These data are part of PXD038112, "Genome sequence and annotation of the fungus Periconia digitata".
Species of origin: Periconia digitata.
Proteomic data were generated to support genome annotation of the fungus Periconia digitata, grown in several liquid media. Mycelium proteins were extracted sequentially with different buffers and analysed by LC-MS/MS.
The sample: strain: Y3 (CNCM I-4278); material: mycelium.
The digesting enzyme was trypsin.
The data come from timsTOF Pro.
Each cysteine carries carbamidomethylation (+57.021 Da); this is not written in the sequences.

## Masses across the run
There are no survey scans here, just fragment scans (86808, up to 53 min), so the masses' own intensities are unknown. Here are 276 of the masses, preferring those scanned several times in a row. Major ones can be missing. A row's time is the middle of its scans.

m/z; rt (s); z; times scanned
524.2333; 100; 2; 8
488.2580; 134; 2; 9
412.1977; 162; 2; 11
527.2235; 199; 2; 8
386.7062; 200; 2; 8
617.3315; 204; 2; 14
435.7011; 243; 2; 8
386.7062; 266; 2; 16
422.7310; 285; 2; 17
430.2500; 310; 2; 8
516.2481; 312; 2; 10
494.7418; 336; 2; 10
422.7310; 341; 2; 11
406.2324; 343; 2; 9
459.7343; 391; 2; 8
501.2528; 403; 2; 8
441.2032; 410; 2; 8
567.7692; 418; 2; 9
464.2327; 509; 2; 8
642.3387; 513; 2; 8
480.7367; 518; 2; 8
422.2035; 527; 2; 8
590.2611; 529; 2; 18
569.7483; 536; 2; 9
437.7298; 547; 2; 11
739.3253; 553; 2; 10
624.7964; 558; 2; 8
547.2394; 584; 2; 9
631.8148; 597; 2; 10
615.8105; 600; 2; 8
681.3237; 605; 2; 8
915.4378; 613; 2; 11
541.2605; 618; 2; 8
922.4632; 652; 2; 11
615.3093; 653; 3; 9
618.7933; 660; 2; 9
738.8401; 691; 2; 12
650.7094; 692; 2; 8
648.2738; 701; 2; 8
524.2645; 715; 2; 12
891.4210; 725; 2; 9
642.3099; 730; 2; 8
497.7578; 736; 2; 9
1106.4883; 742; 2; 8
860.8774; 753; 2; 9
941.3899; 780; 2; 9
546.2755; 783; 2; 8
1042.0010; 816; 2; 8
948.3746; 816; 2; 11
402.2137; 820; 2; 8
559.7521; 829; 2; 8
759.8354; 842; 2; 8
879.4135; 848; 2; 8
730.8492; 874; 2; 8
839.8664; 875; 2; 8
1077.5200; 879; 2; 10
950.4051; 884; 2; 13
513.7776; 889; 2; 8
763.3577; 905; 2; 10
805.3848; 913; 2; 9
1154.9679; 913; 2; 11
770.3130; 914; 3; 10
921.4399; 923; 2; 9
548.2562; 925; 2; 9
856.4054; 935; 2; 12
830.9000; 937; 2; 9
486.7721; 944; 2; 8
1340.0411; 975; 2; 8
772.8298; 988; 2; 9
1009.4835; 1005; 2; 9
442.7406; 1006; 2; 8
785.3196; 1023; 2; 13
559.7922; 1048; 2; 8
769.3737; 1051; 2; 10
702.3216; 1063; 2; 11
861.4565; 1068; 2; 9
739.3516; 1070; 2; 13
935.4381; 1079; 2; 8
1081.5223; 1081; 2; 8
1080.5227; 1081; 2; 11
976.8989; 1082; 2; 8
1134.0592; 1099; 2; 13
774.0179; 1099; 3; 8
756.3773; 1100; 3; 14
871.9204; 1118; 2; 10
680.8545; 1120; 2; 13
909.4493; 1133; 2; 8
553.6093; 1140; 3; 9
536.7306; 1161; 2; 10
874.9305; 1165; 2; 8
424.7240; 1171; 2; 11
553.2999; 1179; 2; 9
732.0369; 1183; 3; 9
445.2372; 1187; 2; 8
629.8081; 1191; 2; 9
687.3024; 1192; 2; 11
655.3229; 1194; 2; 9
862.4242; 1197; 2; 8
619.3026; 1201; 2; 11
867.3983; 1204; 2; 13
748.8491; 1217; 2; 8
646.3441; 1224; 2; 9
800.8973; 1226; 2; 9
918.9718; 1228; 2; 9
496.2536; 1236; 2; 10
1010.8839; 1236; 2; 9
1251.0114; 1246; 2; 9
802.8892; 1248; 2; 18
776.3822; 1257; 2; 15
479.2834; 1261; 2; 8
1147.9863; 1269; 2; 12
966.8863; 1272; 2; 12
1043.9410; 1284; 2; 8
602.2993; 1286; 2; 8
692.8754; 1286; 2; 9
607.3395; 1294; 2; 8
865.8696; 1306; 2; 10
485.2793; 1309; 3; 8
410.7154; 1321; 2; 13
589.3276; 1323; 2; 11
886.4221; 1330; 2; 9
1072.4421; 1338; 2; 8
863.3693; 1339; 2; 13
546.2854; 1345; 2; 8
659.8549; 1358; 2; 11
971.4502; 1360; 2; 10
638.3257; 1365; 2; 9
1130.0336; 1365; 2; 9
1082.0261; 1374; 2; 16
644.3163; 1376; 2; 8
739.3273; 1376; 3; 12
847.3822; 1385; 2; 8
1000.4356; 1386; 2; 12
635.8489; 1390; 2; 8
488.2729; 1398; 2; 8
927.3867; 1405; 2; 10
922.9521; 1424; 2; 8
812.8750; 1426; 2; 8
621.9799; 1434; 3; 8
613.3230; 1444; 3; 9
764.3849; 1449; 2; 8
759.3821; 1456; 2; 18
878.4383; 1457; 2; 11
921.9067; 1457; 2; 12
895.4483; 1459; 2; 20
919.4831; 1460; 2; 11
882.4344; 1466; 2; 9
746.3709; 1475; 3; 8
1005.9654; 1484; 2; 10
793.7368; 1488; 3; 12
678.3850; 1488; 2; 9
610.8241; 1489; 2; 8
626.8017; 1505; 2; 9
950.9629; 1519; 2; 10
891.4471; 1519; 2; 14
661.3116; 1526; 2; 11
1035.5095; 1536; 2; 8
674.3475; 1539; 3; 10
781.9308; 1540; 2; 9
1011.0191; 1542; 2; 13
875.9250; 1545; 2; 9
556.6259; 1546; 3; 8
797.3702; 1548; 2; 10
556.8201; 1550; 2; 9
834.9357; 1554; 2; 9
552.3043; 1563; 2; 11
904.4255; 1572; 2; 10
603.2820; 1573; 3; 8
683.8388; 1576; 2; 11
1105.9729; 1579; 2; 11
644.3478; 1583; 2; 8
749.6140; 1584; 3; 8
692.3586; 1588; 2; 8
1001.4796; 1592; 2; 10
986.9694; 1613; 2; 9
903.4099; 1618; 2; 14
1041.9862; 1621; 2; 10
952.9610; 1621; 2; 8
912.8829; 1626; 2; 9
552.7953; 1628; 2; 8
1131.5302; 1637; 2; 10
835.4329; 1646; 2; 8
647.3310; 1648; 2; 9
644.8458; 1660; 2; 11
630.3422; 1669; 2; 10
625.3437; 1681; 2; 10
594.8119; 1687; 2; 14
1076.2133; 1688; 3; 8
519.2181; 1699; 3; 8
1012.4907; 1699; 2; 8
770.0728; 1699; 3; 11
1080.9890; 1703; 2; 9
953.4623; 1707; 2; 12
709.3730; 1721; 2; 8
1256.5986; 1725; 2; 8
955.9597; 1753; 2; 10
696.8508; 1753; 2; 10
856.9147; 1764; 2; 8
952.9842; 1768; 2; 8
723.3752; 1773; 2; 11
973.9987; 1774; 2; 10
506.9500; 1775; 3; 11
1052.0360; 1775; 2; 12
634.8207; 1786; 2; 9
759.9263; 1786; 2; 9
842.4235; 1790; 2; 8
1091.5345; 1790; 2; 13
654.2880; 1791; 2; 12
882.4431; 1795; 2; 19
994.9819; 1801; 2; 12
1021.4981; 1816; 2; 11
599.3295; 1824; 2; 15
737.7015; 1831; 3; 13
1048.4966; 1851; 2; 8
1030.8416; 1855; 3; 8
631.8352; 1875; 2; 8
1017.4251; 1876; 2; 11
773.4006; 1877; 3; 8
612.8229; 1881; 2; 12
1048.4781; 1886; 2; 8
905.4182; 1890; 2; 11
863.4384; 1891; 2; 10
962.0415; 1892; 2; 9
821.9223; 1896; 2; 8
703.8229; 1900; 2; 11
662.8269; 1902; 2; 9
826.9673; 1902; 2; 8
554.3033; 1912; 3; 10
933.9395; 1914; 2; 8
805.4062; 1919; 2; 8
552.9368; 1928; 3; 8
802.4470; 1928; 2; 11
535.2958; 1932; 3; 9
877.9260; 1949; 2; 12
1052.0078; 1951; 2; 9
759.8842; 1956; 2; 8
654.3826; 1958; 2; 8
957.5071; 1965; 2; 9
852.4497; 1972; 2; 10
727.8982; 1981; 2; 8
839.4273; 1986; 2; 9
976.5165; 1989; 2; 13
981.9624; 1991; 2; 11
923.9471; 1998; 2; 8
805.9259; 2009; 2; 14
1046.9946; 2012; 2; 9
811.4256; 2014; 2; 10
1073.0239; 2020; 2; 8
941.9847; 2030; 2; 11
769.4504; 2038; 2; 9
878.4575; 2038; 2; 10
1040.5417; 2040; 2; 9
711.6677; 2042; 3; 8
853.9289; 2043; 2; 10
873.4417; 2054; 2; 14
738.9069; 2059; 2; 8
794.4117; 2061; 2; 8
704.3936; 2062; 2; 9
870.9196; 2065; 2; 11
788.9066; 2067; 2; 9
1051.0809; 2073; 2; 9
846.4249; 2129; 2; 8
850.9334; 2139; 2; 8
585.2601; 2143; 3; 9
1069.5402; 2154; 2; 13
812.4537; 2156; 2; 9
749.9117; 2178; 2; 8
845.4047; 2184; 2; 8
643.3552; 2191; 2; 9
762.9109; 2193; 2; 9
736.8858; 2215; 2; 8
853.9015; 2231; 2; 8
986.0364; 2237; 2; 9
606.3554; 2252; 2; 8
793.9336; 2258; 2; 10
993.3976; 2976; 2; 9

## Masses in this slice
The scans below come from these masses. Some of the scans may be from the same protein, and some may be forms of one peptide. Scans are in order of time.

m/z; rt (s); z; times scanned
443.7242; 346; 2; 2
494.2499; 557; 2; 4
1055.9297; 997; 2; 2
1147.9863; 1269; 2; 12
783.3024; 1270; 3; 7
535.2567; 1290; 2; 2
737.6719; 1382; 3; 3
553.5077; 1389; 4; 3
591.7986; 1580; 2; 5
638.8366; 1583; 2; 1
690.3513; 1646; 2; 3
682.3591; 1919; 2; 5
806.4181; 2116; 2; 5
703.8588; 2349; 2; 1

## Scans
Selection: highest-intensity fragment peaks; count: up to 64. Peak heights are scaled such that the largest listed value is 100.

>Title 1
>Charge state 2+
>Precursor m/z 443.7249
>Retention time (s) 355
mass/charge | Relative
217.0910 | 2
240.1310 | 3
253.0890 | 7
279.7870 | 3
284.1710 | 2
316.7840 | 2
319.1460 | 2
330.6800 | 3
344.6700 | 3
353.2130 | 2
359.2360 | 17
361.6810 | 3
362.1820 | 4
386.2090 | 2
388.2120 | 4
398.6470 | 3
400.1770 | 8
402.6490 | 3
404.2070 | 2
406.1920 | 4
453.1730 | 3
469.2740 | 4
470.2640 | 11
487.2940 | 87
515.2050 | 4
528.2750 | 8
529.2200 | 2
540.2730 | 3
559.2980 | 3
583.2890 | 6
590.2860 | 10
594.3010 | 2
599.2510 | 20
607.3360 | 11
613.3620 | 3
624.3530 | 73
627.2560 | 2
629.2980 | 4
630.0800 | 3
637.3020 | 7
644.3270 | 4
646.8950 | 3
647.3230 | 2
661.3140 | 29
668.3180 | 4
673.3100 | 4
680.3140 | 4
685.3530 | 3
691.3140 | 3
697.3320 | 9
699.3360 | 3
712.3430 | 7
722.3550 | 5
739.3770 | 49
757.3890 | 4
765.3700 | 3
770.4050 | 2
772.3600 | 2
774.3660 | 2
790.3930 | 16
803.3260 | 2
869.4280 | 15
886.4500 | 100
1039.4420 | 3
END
Ranked matches:
#1 FDHQALR [near certain]
Protein: quinol--cytochrome-c reductase (PDIGIT_LOCUS14914, A0A9W4UUI3)
Interpreted peaks:
ion	m/z
y3	359.2360
y4	487.2940
y5	624.3530
y6	739.3770
b5	599.2510
y4-NH3	470.2640
y6-NH3	722.3550
y6-NH3²⁺	361.6810
prec	886.4500
int DH	253.0890

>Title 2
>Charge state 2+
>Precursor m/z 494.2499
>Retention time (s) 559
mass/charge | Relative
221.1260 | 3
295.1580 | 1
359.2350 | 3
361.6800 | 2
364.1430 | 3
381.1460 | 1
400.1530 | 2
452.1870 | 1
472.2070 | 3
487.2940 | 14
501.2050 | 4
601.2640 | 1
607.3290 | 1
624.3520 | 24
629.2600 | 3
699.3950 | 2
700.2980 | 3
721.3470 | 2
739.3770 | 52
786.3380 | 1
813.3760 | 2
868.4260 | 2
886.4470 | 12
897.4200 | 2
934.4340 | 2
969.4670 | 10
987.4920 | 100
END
Compared with scan 1, this peptide measures about 101.05 Da heavier. Shared peaks include that scan's y3, y4, y5 and y6. Moved by the same mass: that scan's b5 to 700.2980 (b6 here).
Ranked matches:
#1 TFDHQALR [near certain]
Protein: quinol--cytochrome-c reductase (PDIGIT_LOCUS14914, A0A9W4UUI3)
Interpreted peaks:
ion	m/z
y3	359.2350
y4	487.2940
y5	624.3520
y6	739.3770
y7	886.4470
b3	364.1430
b4	501.2050
b5	629.2600
b6	700.2980
b7	813.3760
y5-NH3	607.3290
y6-NH3²⁺	361.6800
y7-H2O	868.4260
a2	221.1260
a5	601.2640
prec	987.4920
int DHQ	381.1460
int DHQA	452.1870

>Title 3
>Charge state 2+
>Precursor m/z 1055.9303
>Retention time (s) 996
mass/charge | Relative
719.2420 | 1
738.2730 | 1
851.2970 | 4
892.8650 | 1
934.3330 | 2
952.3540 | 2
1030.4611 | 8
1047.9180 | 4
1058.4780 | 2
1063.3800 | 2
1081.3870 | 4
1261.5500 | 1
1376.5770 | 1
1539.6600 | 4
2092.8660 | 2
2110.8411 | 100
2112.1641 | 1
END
Ranked matches:
#1 AEENEYDTEPNDEGEIEK [toss-up]
Protein: quinol--cytochrome-c reductase (PDIGIT_LOCUS14914, A0A9W4UUI3), if the peptide is right
Interpreted peaks:
ion	m/z
y9	1030.4611
b7	851.2970
b8	952.3540
b9	1081.3870
b6-NH3	719.2420
b8-H2O	934.3330
b9-H2O	1063.3800

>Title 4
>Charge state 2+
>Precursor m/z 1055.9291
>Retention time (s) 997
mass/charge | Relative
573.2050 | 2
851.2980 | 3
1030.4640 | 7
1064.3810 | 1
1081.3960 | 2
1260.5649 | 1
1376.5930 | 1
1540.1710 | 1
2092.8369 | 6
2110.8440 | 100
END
Ranked matches:
#1 AEENEYDTEPNDEGEIEK [toss-up]
Protein: quinol--cytochrome-c reductase (PDIGIT_LOCUS14914, A0A9W4UUI3), if the peptide is right
Interpreted peaks:
ion	m/z
y9	1030.4640
y11	1260.5649
b5	573.2050
b7	851.2980
b9	1081.3960
b9-NH3	1064.3810
prec	2110.8440

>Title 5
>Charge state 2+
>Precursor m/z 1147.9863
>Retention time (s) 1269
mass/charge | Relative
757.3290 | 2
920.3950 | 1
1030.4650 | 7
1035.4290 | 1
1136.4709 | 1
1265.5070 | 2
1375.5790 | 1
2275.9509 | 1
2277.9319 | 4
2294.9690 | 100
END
Ranked matches:
#1 ALAEENEYDTEPNDEGEIEK [very likely]
Protein: quinol--cytochrome-c reductase (PDIGIT_LOCUS14914, A0A9W4UUI3)
Interpreted peaks:
ion	m/z
y9	1030.4650
y12	1375.5790
b7	757.3290
b8	920.3950
b9	1035.4290
b10	1136.4709
b11	1265.5070
prec	2294.9690

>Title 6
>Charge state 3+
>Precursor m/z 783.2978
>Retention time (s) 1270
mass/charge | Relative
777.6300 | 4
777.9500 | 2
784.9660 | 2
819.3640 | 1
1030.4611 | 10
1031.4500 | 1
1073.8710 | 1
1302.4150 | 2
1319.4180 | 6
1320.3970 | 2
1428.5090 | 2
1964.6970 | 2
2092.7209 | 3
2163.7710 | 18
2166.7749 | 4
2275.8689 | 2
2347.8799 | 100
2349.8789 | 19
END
Ranked matches:
#1 ALAEENEYDTEPNDEGEIEK plus an iron(III) ion in place of three protons (+52.911 Da), site not determined [toss-up]
Protein: quinol--cytochrome-c reductase (PDIGIT_LOCUS14914, A0A9W4UUI3), if the peptide is right
Interpreted peaks:
ion	m/z
y7	819.3640
y9	1030.4611
y12	1428.5090
y17	2092.7209
y18	2163.7710
y18-NH3²⁺	1073.8710
prec-NH3³⁺	777.6300
prec	2347.8799

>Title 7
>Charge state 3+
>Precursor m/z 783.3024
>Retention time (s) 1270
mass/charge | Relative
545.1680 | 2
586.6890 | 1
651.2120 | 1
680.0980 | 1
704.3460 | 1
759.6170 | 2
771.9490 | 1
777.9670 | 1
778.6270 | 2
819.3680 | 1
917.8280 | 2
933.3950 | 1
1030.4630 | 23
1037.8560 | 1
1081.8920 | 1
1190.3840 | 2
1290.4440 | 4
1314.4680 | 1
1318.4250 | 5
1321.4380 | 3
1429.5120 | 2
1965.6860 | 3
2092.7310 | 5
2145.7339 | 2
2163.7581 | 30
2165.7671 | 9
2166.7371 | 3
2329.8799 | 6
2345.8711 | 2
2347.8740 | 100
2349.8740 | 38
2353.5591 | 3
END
Ranked matches:
#1 ALAEENEYDTEPNDEGEIEK with an iron(III) ion in place of three protons (+52.911 Da); the site is not settled [toss-up]
Protein: quinol--cytochrome-c reductase (PDIGIT_LOCUS14914, A0A9W4UUI3), if the peptide is right
Interpreted peaks:
ion	m/z
y6	704.3460
y7	819.3680
y9	1030.4630
y15²⁺	917.8280
y17	2092.7310
y18	2163.7581
y19³⁺	759.6170
b11	1318.4250
y17-H2O²⁺	1037.8560
y18-H2O	2145.7339
prec	2347.8740

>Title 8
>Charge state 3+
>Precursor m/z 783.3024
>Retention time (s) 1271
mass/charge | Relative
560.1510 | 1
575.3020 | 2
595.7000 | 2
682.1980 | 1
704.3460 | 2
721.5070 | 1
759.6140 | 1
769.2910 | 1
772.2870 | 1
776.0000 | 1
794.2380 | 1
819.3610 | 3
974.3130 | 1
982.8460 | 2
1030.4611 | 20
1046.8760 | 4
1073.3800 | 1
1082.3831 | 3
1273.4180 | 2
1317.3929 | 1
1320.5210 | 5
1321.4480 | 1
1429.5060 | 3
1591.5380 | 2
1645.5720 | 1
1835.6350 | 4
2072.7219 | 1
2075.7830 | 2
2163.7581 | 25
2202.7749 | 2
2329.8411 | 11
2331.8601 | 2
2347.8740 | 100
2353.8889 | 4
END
Ranked matches:
#1 ALAEENEYDTEPNDEGEIEK, carrying an iron(III) ion in place of three protons (+52.911 Da) at an undetermined site [toss-up]
Protein: quinol--cytochrome-c reductase (PDIGIT_LOCUS14914, A0A9W4UUI3), if the peptide is right
Interpreted peaks:
ion	m/z
y5	575.3020
y6	704.3460
y7	819.3610
y9	1030.4611
y13	1591.5380
y17²⁺	1046.8760
y18	2163.7581
y18²⁺	1082.3831
y19³⁺	759.6140
b18	2072.7219
y18-H2O²⁺	1073.3800
prec	2347.8740

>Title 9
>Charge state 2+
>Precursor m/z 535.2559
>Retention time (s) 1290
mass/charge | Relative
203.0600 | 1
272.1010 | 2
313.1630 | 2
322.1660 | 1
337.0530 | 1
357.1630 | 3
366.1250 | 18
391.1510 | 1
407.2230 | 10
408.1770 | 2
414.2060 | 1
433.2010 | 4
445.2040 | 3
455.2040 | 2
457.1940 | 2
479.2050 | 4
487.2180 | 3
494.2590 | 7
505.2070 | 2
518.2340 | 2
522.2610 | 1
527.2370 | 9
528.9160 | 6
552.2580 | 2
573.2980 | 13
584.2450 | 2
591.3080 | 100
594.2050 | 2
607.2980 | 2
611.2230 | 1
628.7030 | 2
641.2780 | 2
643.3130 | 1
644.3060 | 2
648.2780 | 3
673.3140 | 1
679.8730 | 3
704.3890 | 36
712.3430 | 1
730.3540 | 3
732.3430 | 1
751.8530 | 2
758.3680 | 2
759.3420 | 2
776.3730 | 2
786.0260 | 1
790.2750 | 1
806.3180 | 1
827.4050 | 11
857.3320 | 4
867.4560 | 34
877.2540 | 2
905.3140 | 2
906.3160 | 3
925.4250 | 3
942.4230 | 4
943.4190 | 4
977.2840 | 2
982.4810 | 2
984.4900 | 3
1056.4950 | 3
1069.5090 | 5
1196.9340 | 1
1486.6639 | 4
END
Ranked matches:
#1 SDYLPSPYK [near certain]
Protein: quinol--cytochrome-c reductase (PDIGIT_LOCUS14914, A0A9W4UUI3)
Interpreted peaks:
ion	m/z
y3	407.2230
y4	494.2590
y5	591.3080
y6	704.3890
y7	867.4560
y8	982.4810
b2	203.0600
b3	366.1250
b4	479.2050
y5-H2O	573.2980
prec	1069.5090
int PSPY	445.2040

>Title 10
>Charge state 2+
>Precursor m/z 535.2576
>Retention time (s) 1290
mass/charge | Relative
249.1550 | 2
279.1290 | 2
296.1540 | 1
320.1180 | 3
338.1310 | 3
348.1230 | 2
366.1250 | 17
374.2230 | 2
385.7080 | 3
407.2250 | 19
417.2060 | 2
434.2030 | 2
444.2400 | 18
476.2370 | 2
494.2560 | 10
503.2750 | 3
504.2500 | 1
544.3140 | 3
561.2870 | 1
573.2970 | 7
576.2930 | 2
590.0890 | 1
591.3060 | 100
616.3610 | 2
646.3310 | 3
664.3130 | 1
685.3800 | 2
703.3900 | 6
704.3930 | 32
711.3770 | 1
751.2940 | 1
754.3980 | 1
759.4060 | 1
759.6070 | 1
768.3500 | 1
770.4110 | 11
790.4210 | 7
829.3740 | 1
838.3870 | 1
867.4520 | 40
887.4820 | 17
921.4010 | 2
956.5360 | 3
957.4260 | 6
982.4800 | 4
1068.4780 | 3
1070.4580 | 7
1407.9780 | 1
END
Same precursor as scan 9 and at about the same time. Recurring here: that scan's b3, y3, y4, y5, y6, y7 and y8.
Ranked matches:
#1 SDYLPSPYK [near certain]
Protein: quinol--cytochrome-c reductase (PDIGIT_LOCUS14914, A0A9W4UUI3)
Interpreted peaks:
ion	m/z
y3	407.2250
y4	494.2560
y5	591.3060
y5²⁺	296.1540
y6	704.3930
y7	867.4520
y8	982.4800
b3	366.1250
y5-H2O	573.2970
a3	338.1310

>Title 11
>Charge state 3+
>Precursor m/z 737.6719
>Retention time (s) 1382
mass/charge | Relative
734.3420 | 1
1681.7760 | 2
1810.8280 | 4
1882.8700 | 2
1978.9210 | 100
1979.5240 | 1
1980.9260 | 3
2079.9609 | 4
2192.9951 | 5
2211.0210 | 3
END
Ranked matches:
#1 MTPAEEGLHPTSYPWEHTK [long shot]
Protein: quinol--cytochrome-c reductase (PDIGIT_LOCUS14914, A0A9W4UUI3), if the peptide is right
Interpreted peaks:
ion	m/z
y14	1681.7760
y15	1810.8280
y17	1978.9210
y18	2079.9609
prec	2211.0210

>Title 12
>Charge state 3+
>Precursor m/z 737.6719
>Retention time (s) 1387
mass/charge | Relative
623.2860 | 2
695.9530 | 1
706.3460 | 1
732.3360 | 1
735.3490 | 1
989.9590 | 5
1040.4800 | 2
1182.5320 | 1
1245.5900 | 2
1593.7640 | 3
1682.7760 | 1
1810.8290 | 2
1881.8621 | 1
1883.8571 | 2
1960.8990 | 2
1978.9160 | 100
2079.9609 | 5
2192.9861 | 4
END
Ranked matches:
#1 MTPAEEGLHPTSYPWEHTK [very likely]
Protein: quinol--cytochrome-c reductase (PDIGIT_LOCUS14914, A0A9W4UUI3)
Interpreted peaks:
ion	m/z
y10	1245.5900
y10²⁺	623.2860
y15	1810.8290
y16	1881.8621
y17	1978.9160
y17²⁺	989.9590
y18	2079.9609
y18²⁺	1040.4800
y17-H2O	1960.8990

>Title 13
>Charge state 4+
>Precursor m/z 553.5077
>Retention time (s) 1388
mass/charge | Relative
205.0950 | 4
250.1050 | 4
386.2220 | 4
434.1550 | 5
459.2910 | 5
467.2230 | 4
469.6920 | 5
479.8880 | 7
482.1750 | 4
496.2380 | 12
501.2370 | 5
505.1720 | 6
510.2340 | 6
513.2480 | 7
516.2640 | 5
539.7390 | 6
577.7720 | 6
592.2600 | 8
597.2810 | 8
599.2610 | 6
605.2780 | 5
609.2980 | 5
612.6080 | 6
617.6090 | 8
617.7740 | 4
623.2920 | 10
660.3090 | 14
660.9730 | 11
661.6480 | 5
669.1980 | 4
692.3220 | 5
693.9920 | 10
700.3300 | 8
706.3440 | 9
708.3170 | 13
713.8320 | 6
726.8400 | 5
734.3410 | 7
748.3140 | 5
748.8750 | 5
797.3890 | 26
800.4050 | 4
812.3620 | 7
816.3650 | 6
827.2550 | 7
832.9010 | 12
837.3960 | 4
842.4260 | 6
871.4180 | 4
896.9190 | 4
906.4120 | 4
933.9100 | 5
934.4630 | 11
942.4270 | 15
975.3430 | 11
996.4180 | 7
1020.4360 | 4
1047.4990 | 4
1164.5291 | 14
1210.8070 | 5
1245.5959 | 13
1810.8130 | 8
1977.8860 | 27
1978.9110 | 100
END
Same neutral mass as scan 12, at another charge and at about the same time. The peaks in common include scan 12's y10, y10²⁺, y15 and y17.
Ranked matches:
#1 MTPAEEGLHPTSYPWEHTK [likely]
Protein: quinol--cytochrome-c reductase (PDIGIT_LOCUS14914, A0A9W4UUI3), if the peptide is right
Interpreted peaks:
ion	m/z
y5	700.3300
y6	797.3890
y10	1245.5959
y10²⁺	623.2920
y15	1810.8130
y17	1978.9110
y17³⁺	660.3090
y18³⁺	693.9920
b11	1164.5291
y7-H2O	942.4270
y15-H2O²⁺	896.9190
a2	205.0950
int PAEEGL	597.2810

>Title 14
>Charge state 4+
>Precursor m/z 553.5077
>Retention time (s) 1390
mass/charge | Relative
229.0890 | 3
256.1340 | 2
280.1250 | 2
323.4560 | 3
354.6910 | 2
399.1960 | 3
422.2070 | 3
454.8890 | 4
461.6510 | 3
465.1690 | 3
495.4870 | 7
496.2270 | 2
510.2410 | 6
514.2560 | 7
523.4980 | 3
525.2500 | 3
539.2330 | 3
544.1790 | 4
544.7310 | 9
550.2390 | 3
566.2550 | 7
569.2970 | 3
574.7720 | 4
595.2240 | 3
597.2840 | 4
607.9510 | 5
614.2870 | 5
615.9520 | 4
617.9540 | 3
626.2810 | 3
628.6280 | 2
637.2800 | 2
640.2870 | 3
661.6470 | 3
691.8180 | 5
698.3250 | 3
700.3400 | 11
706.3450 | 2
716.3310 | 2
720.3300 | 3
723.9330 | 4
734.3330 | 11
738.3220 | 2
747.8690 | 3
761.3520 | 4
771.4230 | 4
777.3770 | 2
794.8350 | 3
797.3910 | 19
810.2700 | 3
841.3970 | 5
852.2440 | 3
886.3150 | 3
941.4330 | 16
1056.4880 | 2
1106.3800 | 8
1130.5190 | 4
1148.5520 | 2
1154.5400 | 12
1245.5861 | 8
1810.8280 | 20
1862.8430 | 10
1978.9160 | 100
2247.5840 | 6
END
Same neutral mass as scan 12, in a different charge state and at about the same time. Shared peaks include that scan's y10, y15 and y17.
Ranked matches:
#1 MTPAEEGLHPTSYPWEHTK [near certain]
Protein: quinol--cytochrome-c reductase (PDIGIT_LOCUS14914, A0A9W4UUI3)
Interpreted peaks:
ion	m/z
y4	514.2560
y5	700.3400
y6	797.3910
y6²⁺	399.1960
y9	1148.5520
y9²⁺	574.7720
y10	1245.5861
y11²⁺	691.8180
y14²⁺	841.3970
y15	1810.8280
y16²⁺	941.4330
y17	1978.9160
y17⁴⁺	495.4870
b12²⁺	626.2810
y9-H2O	1130.5190
y9-NH3²⁺	566.2550
y10-H2O²⁺	614.2870
int PWEH	550.2390
int PAEEGL	597.2840

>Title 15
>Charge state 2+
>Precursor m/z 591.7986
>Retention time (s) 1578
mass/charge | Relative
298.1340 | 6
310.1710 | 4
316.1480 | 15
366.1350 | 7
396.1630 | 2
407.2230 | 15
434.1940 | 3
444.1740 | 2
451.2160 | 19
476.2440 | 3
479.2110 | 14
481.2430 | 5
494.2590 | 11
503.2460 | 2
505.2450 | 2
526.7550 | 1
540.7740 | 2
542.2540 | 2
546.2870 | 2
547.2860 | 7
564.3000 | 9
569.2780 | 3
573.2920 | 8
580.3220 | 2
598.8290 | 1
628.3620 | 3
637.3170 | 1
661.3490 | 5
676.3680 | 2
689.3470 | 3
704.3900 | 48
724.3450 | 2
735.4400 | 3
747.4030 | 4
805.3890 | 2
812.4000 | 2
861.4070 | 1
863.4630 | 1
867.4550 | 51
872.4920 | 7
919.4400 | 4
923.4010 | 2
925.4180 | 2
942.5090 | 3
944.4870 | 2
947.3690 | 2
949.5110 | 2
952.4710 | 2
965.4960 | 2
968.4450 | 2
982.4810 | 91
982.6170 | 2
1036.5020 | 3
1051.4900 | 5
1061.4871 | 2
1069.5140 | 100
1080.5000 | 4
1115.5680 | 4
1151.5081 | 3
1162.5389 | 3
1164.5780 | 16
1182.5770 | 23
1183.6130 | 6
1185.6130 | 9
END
Compared with scan 10, this peptide measures about 113.08 Da heavier. Shared peaks include scan 10's y3, y4, y6, y7 and y8. Moved by the same mass: scan 10's b3 to 479.2110 (b4 here).
Ranked matches:
#1 LSDYLPSPYK [near certain]
Protein: quinol--cytochrome-c reductase (PDIGIT_LOCUS14914, A0A9W4UUI3)
Interpreted peaks:
ion	m/z
y2	310.1710
y3	407.2230
y4	494.2590
y6	704.3900
y7	867.4550
y8	982.4810
y9	1069.5140
b3	316.1480
b4	479.2110
b6	689.3470
b9	1036.5020
y4-H2O	476.2440
y5-H2O	573.2920
y9-H2O	1051.4900
b3-H2O	298.1340
a4	451.2160
a6	661.3490

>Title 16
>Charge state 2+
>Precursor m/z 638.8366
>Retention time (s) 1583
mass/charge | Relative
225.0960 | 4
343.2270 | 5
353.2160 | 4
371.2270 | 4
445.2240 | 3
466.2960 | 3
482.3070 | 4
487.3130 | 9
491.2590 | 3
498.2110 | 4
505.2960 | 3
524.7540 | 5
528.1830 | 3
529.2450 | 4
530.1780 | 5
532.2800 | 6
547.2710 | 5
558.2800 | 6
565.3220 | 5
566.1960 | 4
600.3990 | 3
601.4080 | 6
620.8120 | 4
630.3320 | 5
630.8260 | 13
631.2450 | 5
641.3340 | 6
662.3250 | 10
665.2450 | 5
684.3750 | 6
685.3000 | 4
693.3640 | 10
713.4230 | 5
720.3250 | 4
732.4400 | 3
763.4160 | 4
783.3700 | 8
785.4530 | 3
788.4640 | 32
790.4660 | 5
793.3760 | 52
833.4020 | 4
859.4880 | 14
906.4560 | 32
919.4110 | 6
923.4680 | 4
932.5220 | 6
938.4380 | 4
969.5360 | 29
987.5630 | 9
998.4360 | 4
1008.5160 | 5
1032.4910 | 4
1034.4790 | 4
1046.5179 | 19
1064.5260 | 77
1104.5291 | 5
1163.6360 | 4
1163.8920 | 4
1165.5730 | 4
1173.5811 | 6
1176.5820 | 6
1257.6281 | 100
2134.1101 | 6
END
Ranked matches:
#1 LVGTIMTVDEAK [very likely]
Protein: quinol--cytochrome-c reductase (PDIGIT_LOCUS14914, A0A9W4UUI3)
Interpreted peaks:
ion	m/z
y7	793.3760
y8	906.4560
y10	1064.5260
b4	371.2270
y10-H2O	1046.5179
b4-H2O	353.2160
b5-H2O	466.2960
prec-NH3²⁺	630.3320

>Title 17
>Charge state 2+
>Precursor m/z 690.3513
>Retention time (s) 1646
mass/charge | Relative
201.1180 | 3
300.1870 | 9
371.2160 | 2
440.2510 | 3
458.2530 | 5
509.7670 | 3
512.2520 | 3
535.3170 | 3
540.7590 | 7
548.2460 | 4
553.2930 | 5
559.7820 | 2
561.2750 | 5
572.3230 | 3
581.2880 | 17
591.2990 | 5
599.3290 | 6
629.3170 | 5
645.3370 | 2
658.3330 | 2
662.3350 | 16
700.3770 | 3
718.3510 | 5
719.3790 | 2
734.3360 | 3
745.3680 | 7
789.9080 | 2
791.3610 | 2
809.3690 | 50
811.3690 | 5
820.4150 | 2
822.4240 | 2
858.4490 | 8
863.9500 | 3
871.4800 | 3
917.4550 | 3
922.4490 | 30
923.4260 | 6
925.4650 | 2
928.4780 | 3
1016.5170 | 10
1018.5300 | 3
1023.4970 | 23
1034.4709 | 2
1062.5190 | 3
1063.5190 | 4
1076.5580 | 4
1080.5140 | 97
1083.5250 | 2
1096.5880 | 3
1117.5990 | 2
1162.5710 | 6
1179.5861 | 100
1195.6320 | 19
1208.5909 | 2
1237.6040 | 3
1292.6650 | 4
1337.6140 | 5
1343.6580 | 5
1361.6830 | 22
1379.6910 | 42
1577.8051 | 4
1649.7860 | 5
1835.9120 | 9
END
Ranked matches:
#1 SLVGTIM(ox)TVDEAK [near certain]
Protein: quinol--cytochrome-c reductase (PDIGIT_LOCUS14914, A0A9W4UUI3)
Interpreted peaks:
ion	m/z
y5	561.2750
y6	662.3350
y7	809.3690
y8	922.4490
y9	1023.4970
y9²⁺	512.2520
y10	1080.5140
y10²⁺	540.7590
y11	1179.5861
y12	1292.6650
b3	300.1870
b5	458.2530
b11	1162.5710
y7-CH4SO	745.3680
y7-H2O	791.3610
y8-CH4SO	858.4490
y10-CH4SO	1016.5170
y10-H2O	1062.5190
y11-H2O²⁺	581.2880
b5-H2O	440.2510
b7-H2O	700.3770
prec	1379.6910

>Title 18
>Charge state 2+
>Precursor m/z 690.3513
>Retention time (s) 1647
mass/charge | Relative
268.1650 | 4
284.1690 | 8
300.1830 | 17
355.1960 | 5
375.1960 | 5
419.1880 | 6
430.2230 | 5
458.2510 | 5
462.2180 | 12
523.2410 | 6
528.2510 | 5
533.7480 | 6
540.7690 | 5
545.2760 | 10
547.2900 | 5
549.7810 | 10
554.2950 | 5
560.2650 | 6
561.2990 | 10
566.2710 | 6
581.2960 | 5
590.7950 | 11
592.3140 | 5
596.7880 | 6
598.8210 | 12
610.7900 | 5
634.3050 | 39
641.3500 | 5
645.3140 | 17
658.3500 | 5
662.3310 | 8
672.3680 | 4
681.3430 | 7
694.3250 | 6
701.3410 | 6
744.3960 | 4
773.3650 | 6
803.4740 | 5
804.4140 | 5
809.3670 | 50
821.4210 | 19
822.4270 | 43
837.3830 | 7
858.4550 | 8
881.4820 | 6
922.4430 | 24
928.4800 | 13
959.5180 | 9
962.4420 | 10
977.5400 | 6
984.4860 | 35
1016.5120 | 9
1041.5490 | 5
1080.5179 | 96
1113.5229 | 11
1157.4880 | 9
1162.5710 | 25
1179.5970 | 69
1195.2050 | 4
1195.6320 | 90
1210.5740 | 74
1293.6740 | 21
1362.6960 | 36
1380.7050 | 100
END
The same precursor as scan 17 and at about the same time. Shared peaks include that scan's b11, y6, y7, y8, y10, y10²⁺ and y11.
Ranked matches:
#1 SLVGTIM(ox)TVDEAK [near certain]
Protein: quinol--cytochrome-c reductase (PDIGIT_LOCUS14914, A0A9W4UUI3)
Interpreted peaks:
ion	m/z
y4	462.2180
y5	561.2990
y6	662.3310
y7	809.3670
y8	922.4430
y10	1080.5179
y10²⁺	540.7690
y11	1179.5970
b11	1162.5710
y6-NH3	645.3140
y8-CH4SO	858.4550
y11-H2O²⁺	581.2960
prec-H2O²⁺	681.3430

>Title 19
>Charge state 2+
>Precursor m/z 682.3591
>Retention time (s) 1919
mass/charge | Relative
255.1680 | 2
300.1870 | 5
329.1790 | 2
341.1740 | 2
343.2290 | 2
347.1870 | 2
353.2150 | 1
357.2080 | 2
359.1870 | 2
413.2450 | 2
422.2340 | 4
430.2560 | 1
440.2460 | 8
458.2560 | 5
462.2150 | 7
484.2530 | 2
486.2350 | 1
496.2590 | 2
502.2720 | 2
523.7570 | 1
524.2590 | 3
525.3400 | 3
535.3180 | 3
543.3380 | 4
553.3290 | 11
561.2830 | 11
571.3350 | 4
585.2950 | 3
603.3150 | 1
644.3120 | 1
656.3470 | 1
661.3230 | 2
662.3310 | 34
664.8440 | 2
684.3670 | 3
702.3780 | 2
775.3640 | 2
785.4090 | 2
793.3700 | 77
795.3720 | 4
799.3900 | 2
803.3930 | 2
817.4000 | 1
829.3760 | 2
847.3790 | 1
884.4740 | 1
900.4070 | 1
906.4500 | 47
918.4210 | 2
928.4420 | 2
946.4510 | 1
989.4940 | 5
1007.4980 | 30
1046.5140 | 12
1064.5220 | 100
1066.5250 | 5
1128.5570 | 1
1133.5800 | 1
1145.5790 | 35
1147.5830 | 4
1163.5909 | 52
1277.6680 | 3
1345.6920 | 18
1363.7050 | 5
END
Against scan 17, this peptide measures about 15.98 Da lighter. The peaks in common include that scan's b3, b5, y5 and y6. Moved by the same mass: scan 17's y7 to 793.3700, y8 to 906.4500, y9 to 1007.4980, y10 to 1064.5220, y11 to 1163.5909.
Ranked matches:
#1 SLVGTIMTVDEAK [near certain]
Protein: quinol--cytochrome-c reductase (PDIGIT_LOCUS14914, A0A9W4UUI3)
Interpreted peaks:
ion	m/z
y3	347.1870
y4	462.2150
y5	561.2830
y6	662.3310
y7	793.3700
y8	906.4500
y9	1007.4980
y10	1064.5220
y11	1163.5909
b3	300.1870
b4	357.2080
b5	458.2560
b6	571.3350
b7	702.3780
y3-H2O	329.1790
y6-H2O	644.3120
y7-H2O	775.3640
y9-H2O	989.4940
y10-H2O	1046.5140
y10-H2O²⁺	523.7570
y10-NH3²⁺	524.2590
y11-H2O	1145.5790
b5-H2O	440.2460
b6-H2O	553.3290
b7-H2O	684.3670
b8-H2O	785.4090
b9-H2O	884.4740
b11-H2O	1128.5570
prec	1363.7050

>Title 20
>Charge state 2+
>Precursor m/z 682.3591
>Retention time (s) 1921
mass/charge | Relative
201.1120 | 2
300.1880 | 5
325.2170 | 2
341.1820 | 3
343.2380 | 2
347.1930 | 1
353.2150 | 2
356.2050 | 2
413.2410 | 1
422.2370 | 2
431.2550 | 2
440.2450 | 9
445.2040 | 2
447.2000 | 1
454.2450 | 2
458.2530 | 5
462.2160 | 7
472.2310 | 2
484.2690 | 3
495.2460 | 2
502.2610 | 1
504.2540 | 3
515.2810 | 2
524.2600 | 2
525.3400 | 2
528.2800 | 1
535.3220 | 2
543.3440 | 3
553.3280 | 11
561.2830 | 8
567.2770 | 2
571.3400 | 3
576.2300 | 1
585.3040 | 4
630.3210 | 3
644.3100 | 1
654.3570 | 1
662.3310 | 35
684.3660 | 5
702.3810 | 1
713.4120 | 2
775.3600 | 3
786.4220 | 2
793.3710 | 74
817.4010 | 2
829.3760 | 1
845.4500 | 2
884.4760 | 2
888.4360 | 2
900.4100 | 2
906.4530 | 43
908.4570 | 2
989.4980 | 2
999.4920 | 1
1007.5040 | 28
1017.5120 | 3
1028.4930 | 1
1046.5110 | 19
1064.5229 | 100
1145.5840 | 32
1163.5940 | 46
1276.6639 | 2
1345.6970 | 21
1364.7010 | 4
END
The same precursor as scan 19 and at about the same time. Shared peaks include that scan's y4, y5, y6, y7, y8, y9, y10 and y11.
Ranked matches:
#1 SLVGTIMTVDEAK [near certain]
Protein: quinol--cytochrome-c reductase (PDIGIT_LOCUS14914, A0A9W4UUI3)
Interpreted peaks:
ion	m/z
y3	347.1930
y4	462.2160
y5	561.2830
y6	662.3310
y7	793.3710
y8	906.4530
y9	1007.5040
y9²⁺	504.2540
y10	1064.5229
y11	1163.5940
y12	1276.6639
b3	300.1880
b5	458.2530
b6	571.3400
b7	702.3810
b10	1017.5120
y7-H2O	775.3600
y8-H2O	888.4360
y9-H2O	989.4980
y9-H2O²⁺	495.2460
y10-H2O	1046.5110
y11-H2O	1145.5840
y12-NH3²⁺	630.3210
b5-H2O	440.2450
b6-H2O	553.3280
b7-H2O	684.3660
b9-H2O	884.4760
a6	543.3440

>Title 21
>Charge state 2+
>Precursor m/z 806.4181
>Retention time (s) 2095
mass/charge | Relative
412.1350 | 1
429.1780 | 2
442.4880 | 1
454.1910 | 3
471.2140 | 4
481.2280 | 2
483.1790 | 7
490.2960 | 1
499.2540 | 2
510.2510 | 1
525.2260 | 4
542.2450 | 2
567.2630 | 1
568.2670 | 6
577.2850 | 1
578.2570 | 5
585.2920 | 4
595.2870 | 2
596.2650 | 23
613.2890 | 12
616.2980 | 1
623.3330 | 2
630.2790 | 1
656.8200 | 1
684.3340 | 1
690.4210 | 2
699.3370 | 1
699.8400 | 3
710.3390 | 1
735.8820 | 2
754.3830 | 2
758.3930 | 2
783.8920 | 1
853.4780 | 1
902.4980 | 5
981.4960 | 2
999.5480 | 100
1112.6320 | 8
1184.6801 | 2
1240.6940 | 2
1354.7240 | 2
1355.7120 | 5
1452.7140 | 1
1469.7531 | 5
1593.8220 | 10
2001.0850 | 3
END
Ranked matches:
#1 AANN(deam)GALPPDLSLMVK [very likely]
#2 AAN(deam)NGALPPDLSLMVK [long shot]
Protein: quinol--cytochrome-c reductase (PDIGIT_LOCUS14914, A0A9W4UUI3)
Interpreted peaks under the best match:
ion	m/z
y4	490.2960
y6	690.4210
y8	902.4980
y9	999.5480
y10	1112.6320
y12	1240.6940
y13	1355.7120
y14	1469.7531
b5	429.1780
b7	613.2890
b8	710.3390
y14-NH3	1452.7140
b6-NH3	483.1790
b7-H2O	595.2870
b7-NH3	596.2650
a7	585.2920
int PPDLS	510.2510
int PPDLSL	623.3330

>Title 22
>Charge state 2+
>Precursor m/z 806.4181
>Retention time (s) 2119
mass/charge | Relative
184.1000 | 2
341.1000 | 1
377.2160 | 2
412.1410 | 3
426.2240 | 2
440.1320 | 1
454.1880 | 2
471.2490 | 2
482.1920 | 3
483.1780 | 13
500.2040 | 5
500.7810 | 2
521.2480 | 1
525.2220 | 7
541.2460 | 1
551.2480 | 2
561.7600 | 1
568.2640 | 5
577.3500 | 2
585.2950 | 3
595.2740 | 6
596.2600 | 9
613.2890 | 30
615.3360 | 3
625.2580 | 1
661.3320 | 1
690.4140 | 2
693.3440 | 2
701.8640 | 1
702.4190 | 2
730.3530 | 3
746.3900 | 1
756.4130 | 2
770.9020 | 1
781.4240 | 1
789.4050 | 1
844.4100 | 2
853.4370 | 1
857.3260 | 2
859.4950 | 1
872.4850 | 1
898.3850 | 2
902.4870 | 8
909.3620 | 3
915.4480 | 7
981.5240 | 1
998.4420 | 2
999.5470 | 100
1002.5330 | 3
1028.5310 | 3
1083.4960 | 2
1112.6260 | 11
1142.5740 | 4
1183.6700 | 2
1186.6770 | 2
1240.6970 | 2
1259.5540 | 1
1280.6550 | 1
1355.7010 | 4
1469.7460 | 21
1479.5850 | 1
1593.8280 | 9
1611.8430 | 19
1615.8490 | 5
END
Same precursor as scan 21 and at about the same time. Recurring here: that scan's b7, y6, y8, y9, y10, y12, y13 and y14.
Ranked matches:
#1 AANN(deam)GALPPDLSLMVK [very likely]
#2 AAN(deam)NGALPPDLSLMVK [long shot]
Protein: quinol--cytochrome-c reductase (PDIGIT_LOCUS14914, A0A9W4UUI3)
Interpreted peaks under the best match:
ion	m/z
y3	377.2160
y6	690.4140
y8	902.4870
y9	999.5470
y10	1112.6260
y11	1183.6700
y12	1240.6970
y13	1355.7010
y14	1469.7460
y15²⁺	770.9020
b6	500.2040
b7	613.2890
y9-H2O	981.5240
b5-NH3	412.1410
b6-H2O	482.1920
b6-NH3	483.1780
b7-H2O	595.2740
b7-NH3	596.2600
a7	585.2950

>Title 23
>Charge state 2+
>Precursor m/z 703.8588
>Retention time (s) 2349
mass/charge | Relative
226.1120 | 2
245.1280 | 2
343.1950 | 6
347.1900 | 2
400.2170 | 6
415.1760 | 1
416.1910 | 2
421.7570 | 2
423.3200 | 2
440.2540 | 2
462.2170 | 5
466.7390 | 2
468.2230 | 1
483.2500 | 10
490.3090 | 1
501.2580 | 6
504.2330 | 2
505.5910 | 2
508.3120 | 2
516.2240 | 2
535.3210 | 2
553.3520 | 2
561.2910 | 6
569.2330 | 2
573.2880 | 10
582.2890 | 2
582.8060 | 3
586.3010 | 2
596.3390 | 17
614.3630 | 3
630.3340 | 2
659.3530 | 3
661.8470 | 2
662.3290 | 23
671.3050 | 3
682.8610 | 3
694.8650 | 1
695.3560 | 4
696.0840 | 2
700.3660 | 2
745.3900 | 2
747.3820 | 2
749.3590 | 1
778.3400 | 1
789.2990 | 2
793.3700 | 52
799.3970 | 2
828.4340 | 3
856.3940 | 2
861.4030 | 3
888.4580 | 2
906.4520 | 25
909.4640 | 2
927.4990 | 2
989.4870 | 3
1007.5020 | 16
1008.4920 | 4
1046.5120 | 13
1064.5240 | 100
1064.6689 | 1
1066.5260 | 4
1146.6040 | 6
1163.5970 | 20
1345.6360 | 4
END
Against scan 19, the neutral mass is about 43.00 Da heavier. Shared peaks include scan 19's y4, y5, y6, y7, y8, y9, y10 and y11. Shifted by that mass: that scan's b3 to 343.1950, b4 to 400.2170, b5 to 501.2580, b7 to 745.3900.
Ranked matches:
#1 (carb)-SLVGTIMTVDEAK [very likely]
Protein: quinol--cytochrome-c reductase (PDIGIT_LOCUS14914, A0A9W4UUI3)
Interpreted peaks:
ion	m/z
y3	347.1900
y4	462.2170
y5	561.2910
y6	662.3290
y7	793.3700
y8	906.4520
y9	1007.5020
y10	1064.5240
y11	1163.5970
y11²⁺	582.2890
b3	343.1950
b4	400.2170
b5	501.2580
b7	745.3900
y8-H2O	888.4580
y9-H2O	989.4870
y10-H2O	1046.5120
y11-H2O²⁺	573.2880
y12-NH3²⁺	630.3340
b5-H2O	483.2500
b6-H2O	596.3390
b8-H2O	828.4340
b9-H2O	927.4990
prec-H2O²⁺	694.8650
prec-NH3²⁺	695.3560
int IM	245.1280

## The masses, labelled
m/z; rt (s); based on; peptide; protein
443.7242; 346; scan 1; FDHQALR; quinol--cytochrome-c reductase (A0A9W4UUI3)
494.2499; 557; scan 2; TFDHQALR; quinol--cytochrome-c reductase (A0A9W4UUI3)
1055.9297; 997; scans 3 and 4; AEENEYDTEPNDEGEIEK (uncertain); quinol--cytochrome-c reductase (A0A9W4UUI3), if the peptide is right
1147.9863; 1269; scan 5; ALAEENEYDTEPNDEGEIEK; quinol--cytochrome-c reductase (A0A9W4UUI3)
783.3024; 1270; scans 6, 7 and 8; ALAEENEYDTEPNDEGEIEK plus an iron(III) ion in place of three protons (+52.911 Da), site not determined (only a guess); quinol--cytochrome-c reductase (A0A9W4UUI3), if the peptide is right
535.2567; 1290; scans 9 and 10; SDYLPSPYK; quinol--cytochrome-c reductase (A0A9W4UUI3)
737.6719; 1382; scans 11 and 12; MTPAEEGLHPTSYPWEHTK; quinol--cytochrome-c reductase (A0A9W4UUI3)
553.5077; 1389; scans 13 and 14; MTPAEEGLHPTSYPWEHTK; quinol--cytochrome-c reductase (A0A9W4UUI3)
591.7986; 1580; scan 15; LSDYLPSPYK; quinol--cytochrome-c reductase (A0A9W4UUI3)
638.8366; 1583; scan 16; LVGTIMTVDEAK; quinol--cytochrome-c reductase (A0A9W4UUI3)
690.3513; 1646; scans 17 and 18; SLVGTIM(ox)TVDEAK; quinol--cytochrome-c reductase (A0A9W4UUI3)
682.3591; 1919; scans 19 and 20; SLVGTIMTVDEAK; quinol--cytochrome-c reductase (A0A9W4UUI3)
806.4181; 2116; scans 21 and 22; AANN(deam)GALPPDLSLMVK (site uncertain); quinol--cytochrome-c reductase (A0A9W4UUI3)
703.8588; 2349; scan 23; (carb)-SLVGTIMTVDEAK; quinol--cytochrome-c reductase (A0A9W4UUI3)

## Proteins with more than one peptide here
- Scans 1, 2, 5, 9, 10, 12, 14, 15, 16, 17, 18, 19, 20, 21, 22 and 23: 9 peptides of quinol--cytochrome-c reductase (PDIGIT_LOCUS14914, A0A9W4UUI3). These scans cover residues 74-92, 96-103, 126-158, 163-172 and 179-194 of its 333 residues. Scans 3, 4, 6, 7, 8, 11 and 13 may belong here too.